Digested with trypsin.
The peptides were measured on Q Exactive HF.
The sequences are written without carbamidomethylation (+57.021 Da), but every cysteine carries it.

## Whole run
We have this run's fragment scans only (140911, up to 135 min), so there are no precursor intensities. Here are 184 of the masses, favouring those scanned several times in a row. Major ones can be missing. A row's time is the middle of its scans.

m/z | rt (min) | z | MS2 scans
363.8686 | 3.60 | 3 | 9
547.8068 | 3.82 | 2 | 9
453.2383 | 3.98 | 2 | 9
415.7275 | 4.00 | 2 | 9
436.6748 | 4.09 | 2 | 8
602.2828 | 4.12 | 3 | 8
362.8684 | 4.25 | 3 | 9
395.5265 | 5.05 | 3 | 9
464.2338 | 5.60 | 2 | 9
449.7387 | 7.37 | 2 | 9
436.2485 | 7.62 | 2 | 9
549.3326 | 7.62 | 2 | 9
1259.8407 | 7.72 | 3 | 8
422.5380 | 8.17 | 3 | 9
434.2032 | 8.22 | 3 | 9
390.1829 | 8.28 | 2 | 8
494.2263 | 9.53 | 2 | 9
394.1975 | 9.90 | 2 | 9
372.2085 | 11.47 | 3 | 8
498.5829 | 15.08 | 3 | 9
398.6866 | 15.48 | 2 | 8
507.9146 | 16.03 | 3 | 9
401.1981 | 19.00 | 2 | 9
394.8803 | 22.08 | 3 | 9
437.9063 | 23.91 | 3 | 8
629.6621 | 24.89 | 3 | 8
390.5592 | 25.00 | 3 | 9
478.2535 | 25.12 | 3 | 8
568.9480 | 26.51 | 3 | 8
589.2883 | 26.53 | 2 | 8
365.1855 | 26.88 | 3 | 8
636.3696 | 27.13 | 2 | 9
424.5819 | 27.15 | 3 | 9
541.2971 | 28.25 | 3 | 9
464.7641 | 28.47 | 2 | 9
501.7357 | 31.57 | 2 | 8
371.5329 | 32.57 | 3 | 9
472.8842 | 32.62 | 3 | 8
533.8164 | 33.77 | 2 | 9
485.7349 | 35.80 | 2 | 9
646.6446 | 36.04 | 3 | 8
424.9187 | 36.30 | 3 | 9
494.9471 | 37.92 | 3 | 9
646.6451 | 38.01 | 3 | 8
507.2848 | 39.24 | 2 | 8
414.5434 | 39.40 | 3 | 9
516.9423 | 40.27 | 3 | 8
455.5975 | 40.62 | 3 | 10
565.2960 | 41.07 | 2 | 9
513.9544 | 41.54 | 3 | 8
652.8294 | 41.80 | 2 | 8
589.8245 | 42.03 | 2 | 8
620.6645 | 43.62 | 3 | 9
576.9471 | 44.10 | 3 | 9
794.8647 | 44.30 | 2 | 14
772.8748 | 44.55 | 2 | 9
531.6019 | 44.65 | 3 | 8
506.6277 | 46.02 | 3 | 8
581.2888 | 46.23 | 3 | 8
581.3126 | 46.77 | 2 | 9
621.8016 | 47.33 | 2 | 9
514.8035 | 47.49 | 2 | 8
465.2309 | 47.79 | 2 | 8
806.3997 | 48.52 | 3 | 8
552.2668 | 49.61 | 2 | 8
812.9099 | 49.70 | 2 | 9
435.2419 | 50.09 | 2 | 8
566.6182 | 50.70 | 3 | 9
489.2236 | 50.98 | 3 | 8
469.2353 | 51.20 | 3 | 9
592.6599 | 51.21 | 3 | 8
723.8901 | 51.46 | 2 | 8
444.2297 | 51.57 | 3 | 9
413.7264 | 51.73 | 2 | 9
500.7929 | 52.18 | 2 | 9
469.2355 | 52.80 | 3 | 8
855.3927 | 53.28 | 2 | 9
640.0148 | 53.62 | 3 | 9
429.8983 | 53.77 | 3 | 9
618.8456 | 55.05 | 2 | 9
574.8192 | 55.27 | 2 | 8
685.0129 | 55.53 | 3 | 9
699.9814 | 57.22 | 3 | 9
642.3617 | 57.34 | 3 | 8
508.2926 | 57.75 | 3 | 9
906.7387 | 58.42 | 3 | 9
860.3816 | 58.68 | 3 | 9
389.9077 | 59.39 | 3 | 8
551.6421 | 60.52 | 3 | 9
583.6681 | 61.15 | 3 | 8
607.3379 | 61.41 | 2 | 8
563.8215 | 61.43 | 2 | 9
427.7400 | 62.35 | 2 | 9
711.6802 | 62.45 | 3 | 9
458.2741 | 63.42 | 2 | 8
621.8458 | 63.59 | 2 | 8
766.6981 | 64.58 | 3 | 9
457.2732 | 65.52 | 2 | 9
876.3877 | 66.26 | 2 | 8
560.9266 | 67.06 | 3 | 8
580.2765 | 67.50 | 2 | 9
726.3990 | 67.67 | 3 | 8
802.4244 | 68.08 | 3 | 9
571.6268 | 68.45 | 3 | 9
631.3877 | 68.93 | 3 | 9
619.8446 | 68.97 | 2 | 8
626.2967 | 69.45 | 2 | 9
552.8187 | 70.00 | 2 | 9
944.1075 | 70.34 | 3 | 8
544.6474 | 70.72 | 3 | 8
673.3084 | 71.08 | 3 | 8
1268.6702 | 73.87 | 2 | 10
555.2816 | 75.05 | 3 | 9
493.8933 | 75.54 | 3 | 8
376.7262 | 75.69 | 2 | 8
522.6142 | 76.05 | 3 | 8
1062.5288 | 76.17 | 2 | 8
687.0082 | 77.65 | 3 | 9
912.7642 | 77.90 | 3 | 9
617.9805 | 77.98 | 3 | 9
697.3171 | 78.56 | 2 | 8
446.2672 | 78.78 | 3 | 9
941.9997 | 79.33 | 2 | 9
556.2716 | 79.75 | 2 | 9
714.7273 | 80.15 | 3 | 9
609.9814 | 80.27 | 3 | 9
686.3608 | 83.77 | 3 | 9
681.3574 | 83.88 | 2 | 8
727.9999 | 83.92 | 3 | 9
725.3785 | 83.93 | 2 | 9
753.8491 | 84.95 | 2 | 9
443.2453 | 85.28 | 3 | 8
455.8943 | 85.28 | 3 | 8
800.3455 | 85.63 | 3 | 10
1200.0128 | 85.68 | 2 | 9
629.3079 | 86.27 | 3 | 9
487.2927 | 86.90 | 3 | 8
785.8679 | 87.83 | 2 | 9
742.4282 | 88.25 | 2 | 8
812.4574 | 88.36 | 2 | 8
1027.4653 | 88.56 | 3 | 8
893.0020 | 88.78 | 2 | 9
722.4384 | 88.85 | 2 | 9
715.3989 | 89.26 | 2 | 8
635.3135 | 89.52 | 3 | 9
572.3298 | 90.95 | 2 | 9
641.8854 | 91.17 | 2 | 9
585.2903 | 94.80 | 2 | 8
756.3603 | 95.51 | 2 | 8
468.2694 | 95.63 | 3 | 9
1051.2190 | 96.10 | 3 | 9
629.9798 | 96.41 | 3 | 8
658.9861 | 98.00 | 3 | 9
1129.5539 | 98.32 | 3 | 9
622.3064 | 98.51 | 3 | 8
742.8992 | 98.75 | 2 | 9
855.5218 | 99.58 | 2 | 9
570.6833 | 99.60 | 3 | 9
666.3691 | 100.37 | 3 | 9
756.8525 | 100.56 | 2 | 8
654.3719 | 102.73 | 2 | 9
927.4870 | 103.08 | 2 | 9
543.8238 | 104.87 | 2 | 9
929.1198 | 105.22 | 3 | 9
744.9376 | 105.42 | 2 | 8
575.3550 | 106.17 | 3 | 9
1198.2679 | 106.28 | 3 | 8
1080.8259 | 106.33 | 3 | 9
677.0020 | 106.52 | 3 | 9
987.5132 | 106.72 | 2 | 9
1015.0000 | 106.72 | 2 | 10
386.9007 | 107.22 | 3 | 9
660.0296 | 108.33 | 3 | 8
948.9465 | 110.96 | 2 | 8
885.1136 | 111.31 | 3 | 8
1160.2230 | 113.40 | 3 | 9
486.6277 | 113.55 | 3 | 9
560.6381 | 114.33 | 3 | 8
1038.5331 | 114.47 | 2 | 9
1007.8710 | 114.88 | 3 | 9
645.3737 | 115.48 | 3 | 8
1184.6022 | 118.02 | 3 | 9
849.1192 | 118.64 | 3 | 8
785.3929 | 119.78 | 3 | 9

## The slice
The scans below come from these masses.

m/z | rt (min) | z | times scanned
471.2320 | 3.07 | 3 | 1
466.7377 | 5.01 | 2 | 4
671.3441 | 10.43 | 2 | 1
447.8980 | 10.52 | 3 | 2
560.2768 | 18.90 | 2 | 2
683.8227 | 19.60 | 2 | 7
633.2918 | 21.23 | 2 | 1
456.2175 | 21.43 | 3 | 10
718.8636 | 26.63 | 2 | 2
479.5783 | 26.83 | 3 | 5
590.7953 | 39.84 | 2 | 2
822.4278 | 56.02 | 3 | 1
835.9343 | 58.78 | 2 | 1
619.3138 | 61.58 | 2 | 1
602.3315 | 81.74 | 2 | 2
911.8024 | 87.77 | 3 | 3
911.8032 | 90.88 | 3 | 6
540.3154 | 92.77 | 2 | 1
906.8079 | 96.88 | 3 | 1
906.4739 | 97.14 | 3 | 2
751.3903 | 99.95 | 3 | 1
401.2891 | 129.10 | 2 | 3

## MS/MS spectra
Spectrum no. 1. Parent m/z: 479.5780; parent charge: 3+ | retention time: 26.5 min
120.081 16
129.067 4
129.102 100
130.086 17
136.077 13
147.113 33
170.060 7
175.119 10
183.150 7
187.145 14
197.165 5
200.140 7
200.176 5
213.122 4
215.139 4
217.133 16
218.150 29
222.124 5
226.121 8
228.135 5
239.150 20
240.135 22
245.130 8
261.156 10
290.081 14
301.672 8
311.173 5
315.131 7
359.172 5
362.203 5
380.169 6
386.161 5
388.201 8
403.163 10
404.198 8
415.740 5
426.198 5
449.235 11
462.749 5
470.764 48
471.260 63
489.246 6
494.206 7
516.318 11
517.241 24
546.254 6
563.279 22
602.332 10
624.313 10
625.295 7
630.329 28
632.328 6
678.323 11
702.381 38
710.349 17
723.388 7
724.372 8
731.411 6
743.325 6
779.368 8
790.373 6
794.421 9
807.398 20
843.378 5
Ranked matches:
#1 KVCEIPFNSTNK 99%
Fragment annotation:
120.081 → imm(F)
129.102 → y1-H2O
130.086 → y1-NH3
147.113 → y1
200.176 → a2
261.156 → y2
359.172 → int(PFN)
362.203 → y3
388.201 → b3
403.163 → int(CEI)
404.198 → y7²⁺
449.235 → y4
489.246 → a4
517.241 → b4
546.254 → y5-NH3
563.279 → y5
602.332 → a5
630.329 → b5
710.349 → y6
790.373 → y7-NH3
807.398 → y7

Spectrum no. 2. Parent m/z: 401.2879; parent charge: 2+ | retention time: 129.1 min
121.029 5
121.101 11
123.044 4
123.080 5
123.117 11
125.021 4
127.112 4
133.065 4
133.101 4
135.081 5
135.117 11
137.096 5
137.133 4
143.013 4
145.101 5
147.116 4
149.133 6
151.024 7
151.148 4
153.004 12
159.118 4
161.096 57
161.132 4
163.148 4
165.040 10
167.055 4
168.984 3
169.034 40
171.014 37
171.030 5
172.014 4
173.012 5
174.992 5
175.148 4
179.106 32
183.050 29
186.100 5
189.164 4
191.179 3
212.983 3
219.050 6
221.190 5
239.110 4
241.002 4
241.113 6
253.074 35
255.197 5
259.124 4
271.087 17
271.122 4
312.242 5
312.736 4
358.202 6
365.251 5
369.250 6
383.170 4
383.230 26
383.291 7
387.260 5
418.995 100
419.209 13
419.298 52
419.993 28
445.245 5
Ranked matches: unassigned

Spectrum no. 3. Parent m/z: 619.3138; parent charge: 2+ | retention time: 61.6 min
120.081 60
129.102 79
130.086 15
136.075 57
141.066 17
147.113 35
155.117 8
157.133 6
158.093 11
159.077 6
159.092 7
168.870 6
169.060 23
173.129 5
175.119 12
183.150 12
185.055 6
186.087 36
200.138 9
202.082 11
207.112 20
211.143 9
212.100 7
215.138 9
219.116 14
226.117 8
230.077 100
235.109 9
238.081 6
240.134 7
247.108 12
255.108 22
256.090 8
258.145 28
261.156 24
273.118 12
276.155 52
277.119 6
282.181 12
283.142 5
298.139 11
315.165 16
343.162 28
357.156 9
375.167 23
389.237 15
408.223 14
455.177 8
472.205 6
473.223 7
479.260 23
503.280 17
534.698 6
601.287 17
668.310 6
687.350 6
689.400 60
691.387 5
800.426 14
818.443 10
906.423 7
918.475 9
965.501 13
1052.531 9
Ranked matches:
#1 ANSFEPIAFNK 99%
Fragment annotation:
120.081 → imm(F)
129.102 → y1-H2O
130.086 → y1-NH3
147.113 → y1
158.093 → a2
169.060 → b2-NH3
186.087 → b2
255.108 → b3-H2O
256.090 → b3-NH3
261.156 → y2
273.118 → b3
282.181 → int(PIA)
408.223 → y3
479.260 → y4
689.400 → y6
800.426 → y7-H2O
818.443 → y7
965.501 → y8
1052.531 → y9

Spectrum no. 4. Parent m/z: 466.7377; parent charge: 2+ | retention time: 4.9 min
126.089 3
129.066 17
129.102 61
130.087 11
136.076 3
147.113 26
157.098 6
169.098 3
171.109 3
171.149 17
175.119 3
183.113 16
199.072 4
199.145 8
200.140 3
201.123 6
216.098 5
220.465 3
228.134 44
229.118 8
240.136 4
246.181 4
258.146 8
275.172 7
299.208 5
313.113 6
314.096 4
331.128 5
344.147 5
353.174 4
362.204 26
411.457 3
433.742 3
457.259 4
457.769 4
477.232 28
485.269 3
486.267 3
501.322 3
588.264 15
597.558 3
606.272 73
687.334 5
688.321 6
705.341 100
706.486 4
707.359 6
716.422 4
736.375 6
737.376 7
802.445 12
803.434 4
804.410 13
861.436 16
Ranked matches:
#1 AGVVEDSQK 99%
Fragment annotation:
129.066 → b2
129.102 → y1-H2O
130.087 → y1-NH3
147.113 → y1
157.098 → int(GV)
171.149 → int(VV-CO)
199.145 → int(VV)
200.140 → a3
201.123 → int(VE-CO)
216.098 → int(SQ)
228.134 → b3
229.118 → int(VE)
258.146 → y2-NH3
275.172 → y2
344.147 → int(VED)
353.174 → y6²⁺
362.204 → y3
477.232 → y4
588.264 → y5-H2O
606.272 → y5
687.334 → y6-H2O
688.321 → y6-NH3
705.341 → y6
804.410 → y7
861.436 → y8

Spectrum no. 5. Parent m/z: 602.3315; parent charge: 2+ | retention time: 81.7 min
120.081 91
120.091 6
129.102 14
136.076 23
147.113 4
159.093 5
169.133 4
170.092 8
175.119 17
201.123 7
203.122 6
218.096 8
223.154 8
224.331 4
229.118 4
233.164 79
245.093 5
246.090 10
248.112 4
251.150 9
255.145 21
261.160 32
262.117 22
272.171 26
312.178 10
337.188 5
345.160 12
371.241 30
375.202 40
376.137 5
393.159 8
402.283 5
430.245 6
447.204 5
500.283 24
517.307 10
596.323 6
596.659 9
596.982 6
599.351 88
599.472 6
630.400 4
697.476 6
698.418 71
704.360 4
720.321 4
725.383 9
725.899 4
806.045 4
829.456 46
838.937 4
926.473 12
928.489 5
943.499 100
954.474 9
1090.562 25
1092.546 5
Ranked matches:
#1 IFNMVVEVPR 99%
Fragment annotation:
120.081 → imm(F)
175.119 → y1
201.123 → int(VE-CO)
218.096 → int(NM-CO)
229.118 → int(VE)
233.164 → a2
246.090 → int(NM)
255.145 → y2-NH3
261.160 → b2
262.117 → int(FN)
272.171 → y2
345.160 → int(NMV)
371.241 → y3
375.202 → b3
393.159 → int(FNM)
500.283 → y4
599.351 → y5
698.418 → y6
829.456 → y7
926.473 → y8-NH3
943.499 → y8
1090.562 → y9

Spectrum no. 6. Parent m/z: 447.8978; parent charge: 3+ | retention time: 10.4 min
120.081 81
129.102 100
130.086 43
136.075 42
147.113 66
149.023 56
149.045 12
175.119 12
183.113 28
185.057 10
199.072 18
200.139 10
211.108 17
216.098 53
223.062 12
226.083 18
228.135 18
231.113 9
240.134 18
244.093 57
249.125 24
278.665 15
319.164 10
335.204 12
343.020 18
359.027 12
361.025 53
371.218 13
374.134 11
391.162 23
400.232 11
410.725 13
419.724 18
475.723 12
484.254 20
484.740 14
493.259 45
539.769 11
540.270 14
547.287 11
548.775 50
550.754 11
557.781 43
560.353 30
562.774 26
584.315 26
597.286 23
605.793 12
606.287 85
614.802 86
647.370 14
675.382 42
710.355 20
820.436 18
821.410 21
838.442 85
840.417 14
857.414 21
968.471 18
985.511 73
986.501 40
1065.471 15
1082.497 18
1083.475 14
Ranked matches:
#1 INEFYDRKEK 99%
Fragment annotation:
120.081 → imm(F)
129.102 → y1-H2O
130.086 → y1-NH3
136.075 → imm(Y)
147.113 → y1
200.139 → a2
211.108 → b2-NH3
216.098 → int(NE-CO)
226.083 → int(NE-H2O)
228.135 → b2
244.093 → int(NE)
391.162 → int(NEF)
400.232 → int(DRK)
419.724 → y6²⁺
484.254 → y7-H2O²⁺
493.259 → y7²⁺
548.775 → y8-H2O²⁺
557.781 → y8²⁺
560.353 → y4
605.793 → y9-H2O²⁺
606.287 → y9-NH3²⁺
614.802 → y9²⁺
675.382 → y5
820.436 → y6-H2O
821.410 → y6-NH3
838.442 → y6
985.511 → y7

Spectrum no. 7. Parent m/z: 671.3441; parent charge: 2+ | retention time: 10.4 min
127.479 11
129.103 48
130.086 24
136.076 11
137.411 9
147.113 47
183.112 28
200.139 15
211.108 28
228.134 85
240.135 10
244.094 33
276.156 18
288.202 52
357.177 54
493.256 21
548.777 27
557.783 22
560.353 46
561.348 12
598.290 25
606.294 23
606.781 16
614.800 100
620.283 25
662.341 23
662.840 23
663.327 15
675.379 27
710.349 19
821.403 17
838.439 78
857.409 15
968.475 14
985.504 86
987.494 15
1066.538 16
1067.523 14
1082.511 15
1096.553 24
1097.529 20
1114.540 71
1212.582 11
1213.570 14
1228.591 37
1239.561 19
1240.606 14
Same neutral mass as scan 6, at another charge and at about the same time. The peaks in common include that scan's y1, y4, y5, y6, y7, y7²⁺, y8²⁺ and y9²⁺.
Ranked matches:
#1 INEFYDRKEK 99%
Fragment annotation:
129.103 → y1-H2O
130.086 → y1-NH3
136.076 → imm(Y)
147.113 → y1
200.139 → a2
211.108 → b2-NH3
228.134 → b2
244.094 → int(NE)
276.156 → y2
357.177 → b3
493.256 → y7²⁺
548.777 → y8-H2O²⁺
557.783 → y8²⁺
560.353 → y4
598.290 → b9²⁺
606.294 → y9-NH3²⁺
614.800 → y9²⁺
662.341 → p-H2O²⁺
662.840 → p-NH3²⁺
675.379 → y5
821.403 → y6-NH3
838.439 → y6
968.475 → y7-NH3
985.504 → y7
1066.538 → b8
1096.553 → y8-H2O
1097.529 → y8-NH3
1114.540 → y8
1228.591 → y9

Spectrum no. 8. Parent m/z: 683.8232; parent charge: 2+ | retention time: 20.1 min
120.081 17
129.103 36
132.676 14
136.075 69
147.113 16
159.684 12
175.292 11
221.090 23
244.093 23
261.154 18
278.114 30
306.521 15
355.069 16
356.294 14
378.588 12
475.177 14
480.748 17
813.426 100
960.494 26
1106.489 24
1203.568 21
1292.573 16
Ranked matches:
#1 YGGEFPSRPDNK 99%
Fragment annotation:
120.081 → imm(F)
129.103 → y1-H2O
136.075 → imm(Y)
147.113 → y1
221.090 → b2
244.093 → int(GGE)
261.154 → y2
278.114 → b3
480.748 → y8²⁺
813.426 → y7
960.494 → y8
1106.489 → b10
1203.568 → y11

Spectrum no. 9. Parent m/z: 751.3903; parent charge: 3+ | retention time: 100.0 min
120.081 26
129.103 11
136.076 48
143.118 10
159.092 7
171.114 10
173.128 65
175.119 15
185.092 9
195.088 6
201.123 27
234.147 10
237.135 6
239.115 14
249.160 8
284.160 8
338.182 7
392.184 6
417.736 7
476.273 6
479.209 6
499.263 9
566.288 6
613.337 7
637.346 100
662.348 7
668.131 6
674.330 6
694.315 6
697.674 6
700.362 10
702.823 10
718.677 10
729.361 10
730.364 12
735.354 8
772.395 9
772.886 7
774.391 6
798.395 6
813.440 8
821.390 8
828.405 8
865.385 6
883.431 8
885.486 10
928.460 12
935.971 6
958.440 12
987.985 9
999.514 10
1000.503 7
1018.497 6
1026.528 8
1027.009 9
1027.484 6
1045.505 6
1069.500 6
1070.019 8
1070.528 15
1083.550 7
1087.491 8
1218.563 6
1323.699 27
Ranked matches:
#1 SLYDIVHTPGVAADLSHIESK 99%
Fragment annotation:
129.103 → y1-H2O
136.076 → imm(Y)
173.128 → a2
201.123 → b2
234.147 → y2
338.182 → int(VHT)
392.184 → int(LYD)
476.273 → y4
479.209 → b4
613.337 → y5
662.348 → y13²⁺
700.362 → y6
772.395 → y15-H2O²⁺
772.886 → y15-NH3²⁺
813.440 → y7
928.460 → y8
935.971 → y18-H2O²⁺
999.514 → y9
1026.528 → b9
1070.528 → y10
1083.550 → b10
1323.699 → y13

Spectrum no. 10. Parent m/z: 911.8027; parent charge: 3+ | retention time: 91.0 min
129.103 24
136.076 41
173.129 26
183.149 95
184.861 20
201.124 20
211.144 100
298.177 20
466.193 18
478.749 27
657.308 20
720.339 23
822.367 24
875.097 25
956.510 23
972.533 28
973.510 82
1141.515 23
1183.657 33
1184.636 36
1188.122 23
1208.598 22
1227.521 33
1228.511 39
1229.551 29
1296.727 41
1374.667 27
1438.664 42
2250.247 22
Ranked matches:
#1 KVGYNPNTVPIIPISGFNGDNM[Oxidation]LEK 60%
Fragment annotation:
129.103 → y1-H2O
136.076 → imm(Y)
173.129 → int(TV-CO)
201.124 → int(TV)
211.144 → b2-NH3
298.177 → int(TVP)
478.749 → b9-NH3²⁺
822.367 → y7
956.510 → b18²⁺
973.510 → b9
1183.657 → b11
1227.521 → y11
1296.727 → b12

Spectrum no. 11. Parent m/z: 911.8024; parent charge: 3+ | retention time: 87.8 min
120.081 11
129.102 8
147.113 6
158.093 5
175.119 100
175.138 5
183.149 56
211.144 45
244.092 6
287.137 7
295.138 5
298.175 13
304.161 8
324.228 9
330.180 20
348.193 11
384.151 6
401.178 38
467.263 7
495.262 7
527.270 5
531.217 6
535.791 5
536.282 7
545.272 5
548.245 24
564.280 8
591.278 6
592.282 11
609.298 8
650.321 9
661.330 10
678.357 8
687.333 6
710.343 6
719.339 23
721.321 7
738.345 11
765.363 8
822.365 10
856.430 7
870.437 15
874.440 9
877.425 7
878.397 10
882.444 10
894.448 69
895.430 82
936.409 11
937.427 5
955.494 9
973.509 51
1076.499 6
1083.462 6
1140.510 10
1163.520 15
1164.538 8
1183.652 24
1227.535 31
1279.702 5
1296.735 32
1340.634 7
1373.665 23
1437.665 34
Ranked matches:
#1 KVGYNPNTVPIIPISGFNGDNM[Oxidation]LEK 99%
Fragment annotation:
120.081 → imm(F)
129.102 → y1-H2O
147.113 → y1
211.144 → b2-NH3
298.175 → int(TVP)
324.228 → int(PII)
330.180 → b6²⁺
527.270 → b10-NH3²⁺
535.791 → b10²⁺
536.282 → y4
545.272 → b5-NH3
650.321 → y5
710.343 → y13-H2O²⁺
719.339 → y13²⁺
822.365 → y7
856.430 → b8-H2O
874.440 → b8
936.409 → y8
955.494 → b9-H2O
973.509 → b9
1076.499 → y10-CH4SO
1083.462 → y9
1140.510 → y10
1183.652 → b11
1227.535 → y11
1279.702 → b12-NH3
1296.735 → b12
1340.634 → y12
1373.665 → y13-CH4SO
1437.665 → y13

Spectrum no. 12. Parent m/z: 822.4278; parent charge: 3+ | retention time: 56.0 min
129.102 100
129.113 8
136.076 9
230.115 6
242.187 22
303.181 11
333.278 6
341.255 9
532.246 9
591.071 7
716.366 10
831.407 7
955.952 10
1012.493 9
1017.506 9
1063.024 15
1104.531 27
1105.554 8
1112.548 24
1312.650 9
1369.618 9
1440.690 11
Ranked matches:
#1 LKVTINDIQAHQSSVDALNDAGR 99%
Fragment annotation:
129.113 → imm(R)
242.187 → b2
303.181 → y3
341.255 → b3
532.246 → y5
716.366 → y7
831.407 → y8
955.952 → y18²⁺
1012.493 → y19²⁺
1017.506 → y10
1063.024 → y20²⁺
1104.531 → y11
1112.548 → y21²⁺
1440.690 → y14

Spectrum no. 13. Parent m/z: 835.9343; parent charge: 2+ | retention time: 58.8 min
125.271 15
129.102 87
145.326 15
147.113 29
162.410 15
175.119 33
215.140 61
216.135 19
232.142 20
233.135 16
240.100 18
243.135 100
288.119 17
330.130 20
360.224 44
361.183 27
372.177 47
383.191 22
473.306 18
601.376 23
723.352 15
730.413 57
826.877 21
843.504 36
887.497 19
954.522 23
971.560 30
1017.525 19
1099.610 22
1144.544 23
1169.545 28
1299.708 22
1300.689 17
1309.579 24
Ranked matches:
#1 LEEAEQQIEQLNVK 99%
Fragment annotation:
129.102 → y1-H2O
147.113 → y1
215.140 → a2
243.135 → b2
330.130 → int(EEA)
360.224 → y3
372.177 → b3
473.306 → y4
601.376 → y5
730.413 → y6
843.504 → y7
954.522 → y8-NH3
971.560 → y8
1099.610 → y9
1299.708 → y11

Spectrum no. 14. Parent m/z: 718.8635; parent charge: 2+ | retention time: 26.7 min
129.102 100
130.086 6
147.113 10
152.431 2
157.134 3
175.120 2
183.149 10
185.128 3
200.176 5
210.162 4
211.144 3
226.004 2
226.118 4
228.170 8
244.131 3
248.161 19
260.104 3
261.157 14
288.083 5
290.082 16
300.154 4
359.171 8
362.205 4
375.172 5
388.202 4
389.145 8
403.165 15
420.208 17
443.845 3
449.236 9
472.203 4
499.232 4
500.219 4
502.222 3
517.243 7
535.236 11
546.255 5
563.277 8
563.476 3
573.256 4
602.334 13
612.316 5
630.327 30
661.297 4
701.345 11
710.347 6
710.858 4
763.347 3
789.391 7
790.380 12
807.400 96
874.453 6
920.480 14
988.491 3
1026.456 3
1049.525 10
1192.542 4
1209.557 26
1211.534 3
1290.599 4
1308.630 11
The same neutral mass as scan 1, at another charge and at about the same time. Shared peaks include that scan's b5, y1, y2, y3, y4, y5, y6 and y7.
Ranked matches:
#1 KVCEIPFNSTNK 99%
Fragment annotation:
129.102 → y1-H2O
130.086 → y1-NH3
147.113 → y1
200.176 → a2
210.162 → b2-H2O
211.144 → b2-NH3
228.170 → b2
244.131 → y2-NH3
260.104 → int(VC)
261.157 → y2
290.082 → int(CE)
359.171 → int(PFN)
362.205 → y3
388.202 → b3
403.165 → int(CEI)
449.236 → y4
499.232 → b4-H2O
500.219 → b4-NH3
517.243 → b4
546.255 → y5-NH3
563.277 → y5
602.334 → a5
612.316 → b5-H2O
630.327 → b5
661.297 → int(PFNSTN)
710.347 → y6
789.391 → y7-H2O
790.380 → y7-NH3
807.400 → y7
874.453 → b7
920.480 → y8
988.491 → b8
1049.525 → y9
1192.542 → y10-NH3
1209.557 → y10
1290.599 → b11
1308.630 → y11

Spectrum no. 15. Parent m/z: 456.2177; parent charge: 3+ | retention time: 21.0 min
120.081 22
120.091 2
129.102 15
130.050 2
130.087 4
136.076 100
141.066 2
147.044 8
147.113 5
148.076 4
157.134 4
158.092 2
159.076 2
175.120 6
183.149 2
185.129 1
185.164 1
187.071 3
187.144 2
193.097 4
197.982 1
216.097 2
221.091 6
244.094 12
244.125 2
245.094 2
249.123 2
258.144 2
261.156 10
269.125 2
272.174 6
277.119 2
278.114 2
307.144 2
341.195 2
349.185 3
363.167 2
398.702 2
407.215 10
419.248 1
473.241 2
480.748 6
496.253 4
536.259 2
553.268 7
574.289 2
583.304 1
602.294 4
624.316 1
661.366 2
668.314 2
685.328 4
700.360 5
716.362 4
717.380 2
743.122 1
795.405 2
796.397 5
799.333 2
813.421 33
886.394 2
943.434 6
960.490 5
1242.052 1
The same neutral mass as scan 8, at another charge. Recurring here: scan 8's b2, b3, y1, y2, y7, y8 and y8²⁺.
Ranked matches:
#1 YGGEFPSRPDNK 99%
Fragment annotation:
120.081 → imm(F)
129.102 → y1-H2O
130.087 → y1-NH3
136.076 → imm(Y)
147.113 → y1
159.076 → int(GE-CO)
187.071 → int(GE)
193.097 → a2
221.091 → b2
244.094 → int(GGE)
244.125 → y2-NH3
249.123 → int(EF-CO)
261.156 → y2
277.119 → int(EF)
278.114 → b3
341.195 → int(PSR)
398.702 → y7-NH3²⁺
407.215 → y7²⁺
473.241 → y4
480.748 → y8²⁺
536.259 → y9-H2O²⁺
602.294 → y11²⁺
716.362 → y6
795.405 → y7-H2O
796.397 → y7-NH3
813.421 → y7
960.490 → y8

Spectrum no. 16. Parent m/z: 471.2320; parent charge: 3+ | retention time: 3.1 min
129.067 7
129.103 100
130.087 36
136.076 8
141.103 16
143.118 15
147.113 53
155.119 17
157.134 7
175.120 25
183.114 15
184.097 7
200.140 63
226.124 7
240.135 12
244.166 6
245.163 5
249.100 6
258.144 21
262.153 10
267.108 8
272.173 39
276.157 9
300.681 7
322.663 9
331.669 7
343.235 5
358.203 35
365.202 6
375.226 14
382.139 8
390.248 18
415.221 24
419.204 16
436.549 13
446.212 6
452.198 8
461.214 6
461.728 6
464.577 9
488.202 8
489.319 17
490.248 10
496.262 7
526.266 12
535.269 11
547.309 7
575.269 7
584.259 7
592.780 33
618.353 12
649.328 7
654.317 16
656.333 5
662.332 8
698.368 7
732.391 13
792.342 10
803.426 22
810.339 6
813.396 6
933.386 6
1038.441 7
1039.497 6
Ranked matches:
#1 NIDEHANKDVEK 99%
Fragment annotation:
129.103 → y1-H2O
130.087 → y1-NH3
147.113 → y1
200.140 → a2
258.144 → y2-H2O
276.157 → y2
358.203 → y3-NH3
375.226 → y3
382.139 → int(DEH)
461.728 → b8²⁺
490.248 → y4
526.266 → y9-H2O²⁺
535.269 → y9²⁺
584.259 → y10-NH3²⁺
592.780 → y10²⁺
618.353 → y5
649.328 → y11²⁺
732.391 → y6
803.426 → y7

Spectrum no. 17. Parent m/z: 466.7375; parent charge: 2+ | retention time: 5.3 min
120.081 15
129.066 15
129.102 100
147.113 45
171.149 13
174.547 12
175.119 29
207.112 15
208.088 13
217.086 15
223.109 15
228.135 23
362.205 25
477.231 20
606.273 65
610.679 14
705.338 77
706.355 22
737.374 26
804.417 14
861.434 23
Same precursor as scan 4 and at about the same time. The peaks in common include scan 4's b3, y1, y3, y4, y5, y6, y7 and y8.
Ranked matches:
#1 AGVVEDSQK 99%
Fragment annotation:
129.066 → b2
129.102 → y1-H2O
147.113 → y1
228.135 → b3
362.205 → y3
477.231 → y4
606.273 → y5
705.338 → y6
804.417 → y7
861.434 → y8

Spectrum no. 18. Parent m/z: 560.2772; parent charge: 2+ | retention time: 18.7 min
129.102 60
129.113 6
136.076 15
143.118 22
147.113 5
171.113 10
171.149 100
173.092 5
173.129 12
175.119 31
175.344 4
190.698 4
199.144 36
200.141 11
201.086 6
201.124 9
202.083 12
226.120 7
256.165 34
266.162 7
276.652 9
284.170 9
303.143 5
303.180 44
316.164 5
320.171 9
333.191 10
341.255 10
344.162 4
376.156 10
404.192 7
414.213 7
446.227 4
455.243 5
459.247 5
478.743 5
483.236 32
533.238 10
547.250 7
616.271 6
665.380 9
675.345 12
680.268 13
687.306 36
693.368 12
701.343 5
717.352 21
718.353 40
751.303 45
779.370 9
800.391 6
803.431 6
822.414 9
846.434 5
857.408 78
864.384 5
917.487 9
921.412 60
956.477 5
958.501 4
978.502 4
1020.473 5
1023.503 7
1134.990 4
Ranked matches:
#1 VVGIAM[Oxidation]ENDR 99%
Fragment annotation:
129.113 → imm(R)
171.149 → a2
175.119 → y1
199.144 → b2
256.165 → b3
376.156 → y6²⁺
404.192 → y3
533.238 → y4
616.271 → y5-CH4SO
680.268 → y5
687.306 → y6-CH4SO
751.303 → y6
800.391 → y7-CH4SO
857.408 → y8-CH4SO
864.384 → y7
921.412 → y8
956.477 → y9-CH4SO
1020.473 → y9

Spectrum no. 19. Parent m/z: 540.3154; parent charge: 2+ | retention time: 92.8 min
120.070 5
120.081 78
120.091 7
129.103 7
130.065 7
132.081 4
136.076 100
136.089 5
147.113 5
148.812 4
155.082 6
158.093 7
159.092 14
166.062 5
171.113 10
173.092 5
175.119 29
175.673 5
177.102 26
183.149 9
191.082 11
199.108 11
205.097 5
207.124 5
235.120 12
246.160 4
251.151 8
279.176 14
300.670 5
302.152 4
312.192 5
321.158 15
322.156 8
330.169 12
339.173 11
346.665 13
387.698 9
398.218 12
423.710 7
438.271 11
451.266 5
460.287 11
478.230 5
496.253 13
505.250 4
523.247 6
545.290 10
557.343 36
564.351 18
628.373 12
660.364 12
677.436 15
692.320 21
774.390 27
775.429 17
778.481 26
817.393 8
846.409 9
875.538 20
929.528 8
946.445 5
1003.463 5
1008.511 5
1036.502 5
Ranked matches:
#1 GFPTLLLYR 99%
Fragment annotation:
120.081 → imm(F)
136.076 → imm(Y)
158.093 → y1-NH3
171.113 → int(PT-CO)
175.119 → y1
177.102 → a2
199.108 → int(PT)
205.097 → b2
302.152 → b3
312.192 → int(PTL)
321.158 → y2-NH3
438.271 → y7²⁺
451.266 → y3
564.351 → y4
677.436 → y5
778.481 → y6
875.538 → y7
Another precursor seems to contribute: LHFFM[Oxidation]PGFAPLTAR/3 at m/z 540.95, with b2 251.151, b3 398.218, y4 460.287, b4 545.290, y5 557.343, b5 692.320, y9 929.528

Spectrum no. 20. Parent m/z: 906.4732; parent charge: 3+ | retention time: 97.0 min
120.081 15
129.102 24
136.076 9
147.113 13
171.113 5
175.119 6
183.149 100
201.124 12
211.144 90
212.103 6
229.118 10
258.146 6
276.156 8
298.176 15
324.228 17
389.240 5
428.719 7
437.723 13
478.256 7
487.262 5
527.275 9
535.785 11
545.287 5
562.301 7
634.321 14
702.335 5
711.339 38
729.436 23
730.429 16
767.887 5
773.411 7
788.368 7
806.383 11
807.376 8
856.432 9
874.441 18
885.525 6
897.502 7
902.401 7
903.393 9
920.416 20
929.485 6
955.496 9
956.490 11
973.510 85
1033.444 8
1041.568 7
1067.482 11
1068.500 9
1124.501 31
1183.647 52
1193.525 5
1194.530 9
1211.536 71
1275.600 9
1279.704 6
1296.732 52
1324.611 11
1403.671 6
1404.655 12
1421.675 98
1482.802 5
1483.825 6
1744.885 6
Relative to scan 11, this peptide measures about 15.99 Da lighter. The peaks in common include scan 11's b8, b9, b10²⁺, b11, b12 and y1. Shifted by that mass: scan 11's y5 to 634.321, y8 to 920.416, y9 to 1067.482, y10 to 1124.501, y11 to 1211.536.
Ranked matches:
#1 KVGYNPNTVPIIPISGFNGDNMLEK 99%
Fragment annotation:
120.081 → imm(F)
129.102 → y1-H2O
136.076 → imm(Y)
147.113 → y1
201.124 → int(TV)
211.144 → b2-NH3
212.103 → int(NP)
258.146 → y2-H2O
276.156 → y2
298.176 → int(TVP)
324.228 → int(PII)
389.240 → y3
428.719 → b8-H2O²⁺
437.723 → b8²⁺
478.256 → b9-H2O²⁺
487.262 → b9²⁺
527.275 → b10-NH3²⁺
535.785 → b10²⁺
562.301 → b5
634.321 → y5
702.335 → y13-H2O²⁺
711.339 → y13²⁺
767.887 → y14²⁺
788.368 → y7-H2O
856.432 → b8-H2O
874.441 → b8
902.401 → y8-H2O
903.393 → y8-NH3
920.416 → y8
955.496 → b9-H2O
956.490 → b9-NH3
973.510 → b9
1067.482 → y9
1124.501 → y10
1183.647 → b11
1193.525 → y11-H2O
1211.536 → y11
1279.704 → b12-NH3
1296.732 → b12
1324.611 → y12
1403.671 → y13-H2O
1404.655 → y13-NH3
1421.675 → y13
1744.885 → y16

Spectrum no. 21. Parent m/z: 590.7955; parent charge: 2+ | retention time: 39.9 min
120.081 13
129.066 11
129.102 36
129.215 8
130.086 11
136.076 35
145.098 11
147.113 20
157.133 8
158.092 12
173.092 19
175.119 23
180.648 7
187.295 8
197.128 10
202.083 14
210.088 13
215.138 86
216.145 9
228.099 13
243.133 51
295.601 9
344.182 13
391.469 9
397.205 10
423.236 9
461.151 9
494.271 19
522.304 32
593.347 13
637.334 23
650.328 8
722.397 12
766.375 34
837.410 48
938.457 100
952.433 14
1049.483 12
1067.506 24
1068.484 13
Ranked matches:
#1 IETAEDIAYR 99%
Fragment annotation:
136.076 → imm(Y)
145.098 → int(TA-CO)
158.092 → y1-NH3
173.092 → int(TA)
175.119 → y1
215.138 → a2
243.133 → b2
344.182 → b3
397.205 → b4-H2O
522.304 → y4
637.334 → y5
766.375 → y6
837.410 → y7
938.457 → y8
1049.483 → y9-H2O
1067.506 → y9

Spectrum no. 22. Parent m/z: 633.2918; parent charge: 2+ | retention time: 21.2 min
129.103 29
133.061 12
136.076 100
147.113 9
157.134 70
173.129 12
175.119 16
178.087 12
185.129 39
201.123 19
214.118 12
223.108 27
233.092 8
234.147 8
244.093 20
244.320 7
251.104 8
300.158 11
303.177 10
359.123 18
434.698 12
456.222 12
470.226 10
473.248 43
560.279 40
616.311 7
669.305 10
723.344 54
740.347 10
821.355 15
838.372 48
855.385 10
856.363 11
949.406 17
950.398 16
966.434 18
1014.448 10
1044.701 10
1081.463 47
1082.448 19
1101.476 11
Ranked matches:
#1 ALDQDYSPSNR 99%
Fragment annotation:
136.076 → imm(Y)
157.134 → a2
175.119 → y1
185.129 → b2
223.108 → int(YS-CO)
233.092 → int(YS-H2O)
244.093 → int(DQ)
251.104 → int(YS)
300.158 → b3
359.123 → int(DQD)
456.222 → y4-NH3
473.248 → y4
560.279 → y5
723.344 → y6
821.355 → y7-NH3
838.372 → y7
949.406 → y8-NH3
966.434 → y8
1081.463 → y9

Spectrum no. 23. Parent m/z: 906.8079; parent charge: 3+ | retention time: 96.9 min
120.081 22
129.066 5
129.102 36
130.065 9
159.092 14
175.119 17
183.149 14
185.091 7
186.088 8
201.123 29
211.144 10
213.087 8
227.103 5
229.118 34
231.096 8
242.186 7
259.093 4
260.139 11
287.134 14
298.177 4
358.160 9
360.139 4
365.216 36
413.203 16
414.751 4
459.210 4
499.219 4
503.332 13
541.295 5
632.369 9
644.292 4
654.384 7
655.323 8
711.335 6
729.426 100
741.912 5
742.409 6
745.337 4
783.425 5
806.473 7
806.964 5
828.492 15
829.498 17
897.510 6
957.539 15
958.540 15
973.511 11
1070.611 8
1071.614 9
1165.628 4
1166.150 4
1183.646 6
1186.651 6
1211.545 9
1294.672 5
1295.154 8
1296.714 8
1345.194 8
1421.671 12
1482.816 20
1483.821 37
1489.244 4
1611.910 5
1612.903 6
Ranked matches:
#1 KVGYNPNTVPIIPISGFNGDNMLEK isolated at M+1 55%
Fragment annotation:
120.081 → imm(F)
129.102 → y1-H2O
211.144 → b2-NH3
711.335 → y13²⁺
973.511 → b9
1165.628 → b11-H2O
1183.646 → b11
1211.545 → y11
1295.154 → y24²⁺
1296.714 → b12
1421.671 → y13

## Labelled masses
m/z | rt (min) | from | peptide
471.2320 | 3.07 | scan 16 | NIDEHANKDVEK
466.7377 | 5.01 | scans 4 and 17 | AGVVEDSQK
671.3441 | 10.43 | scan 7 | INEFYDRKEK
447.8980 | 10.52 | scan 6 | INEFYDRKEK
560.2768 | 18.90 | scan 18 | VVGIAM[Oxidation]ENDR
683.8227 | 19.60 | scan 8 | YGGEFPSRPDNK
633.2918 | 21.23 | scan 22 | ALDQDYSPSNR
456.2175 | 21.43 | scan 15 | YGGEFPSRPDNK
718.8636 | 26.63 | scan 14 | KVCEIPFNSTNK
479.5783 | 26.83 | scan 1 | KVCEIPFNSTNK
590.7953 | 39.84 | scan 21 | IETAEDIAYR
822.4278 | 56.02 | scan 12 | LKVTINDIQAHQSSVDALNDAGR
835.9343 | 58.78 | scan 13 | LEEAEQQIEQLNVK
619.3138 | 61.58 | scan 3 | ANSFEPIAFNK
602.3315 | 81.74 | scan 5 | IFNMVVEVPR
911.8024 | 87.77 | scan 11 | KVGYNPNTVPIIPISGFNGDNM[Oxidation]LEK
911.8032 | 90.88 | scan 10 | KVGYNPNTVPIIPISGFNGDNM[Oxidation]LEK (uncertain)
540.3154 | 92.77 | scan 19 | GFPTLLLYR
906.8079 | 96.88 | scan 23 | KVGYNPNTVPIIPISGFNGDNMLEK isolated at M+1 (uncertain)
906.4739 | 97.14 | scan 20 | KVGYNPNTVPIIPISGFNGDNMLEK
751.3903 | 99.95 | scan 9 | SLYDIVHTPGVAADLSHIESK
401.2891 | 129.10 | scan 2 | unknown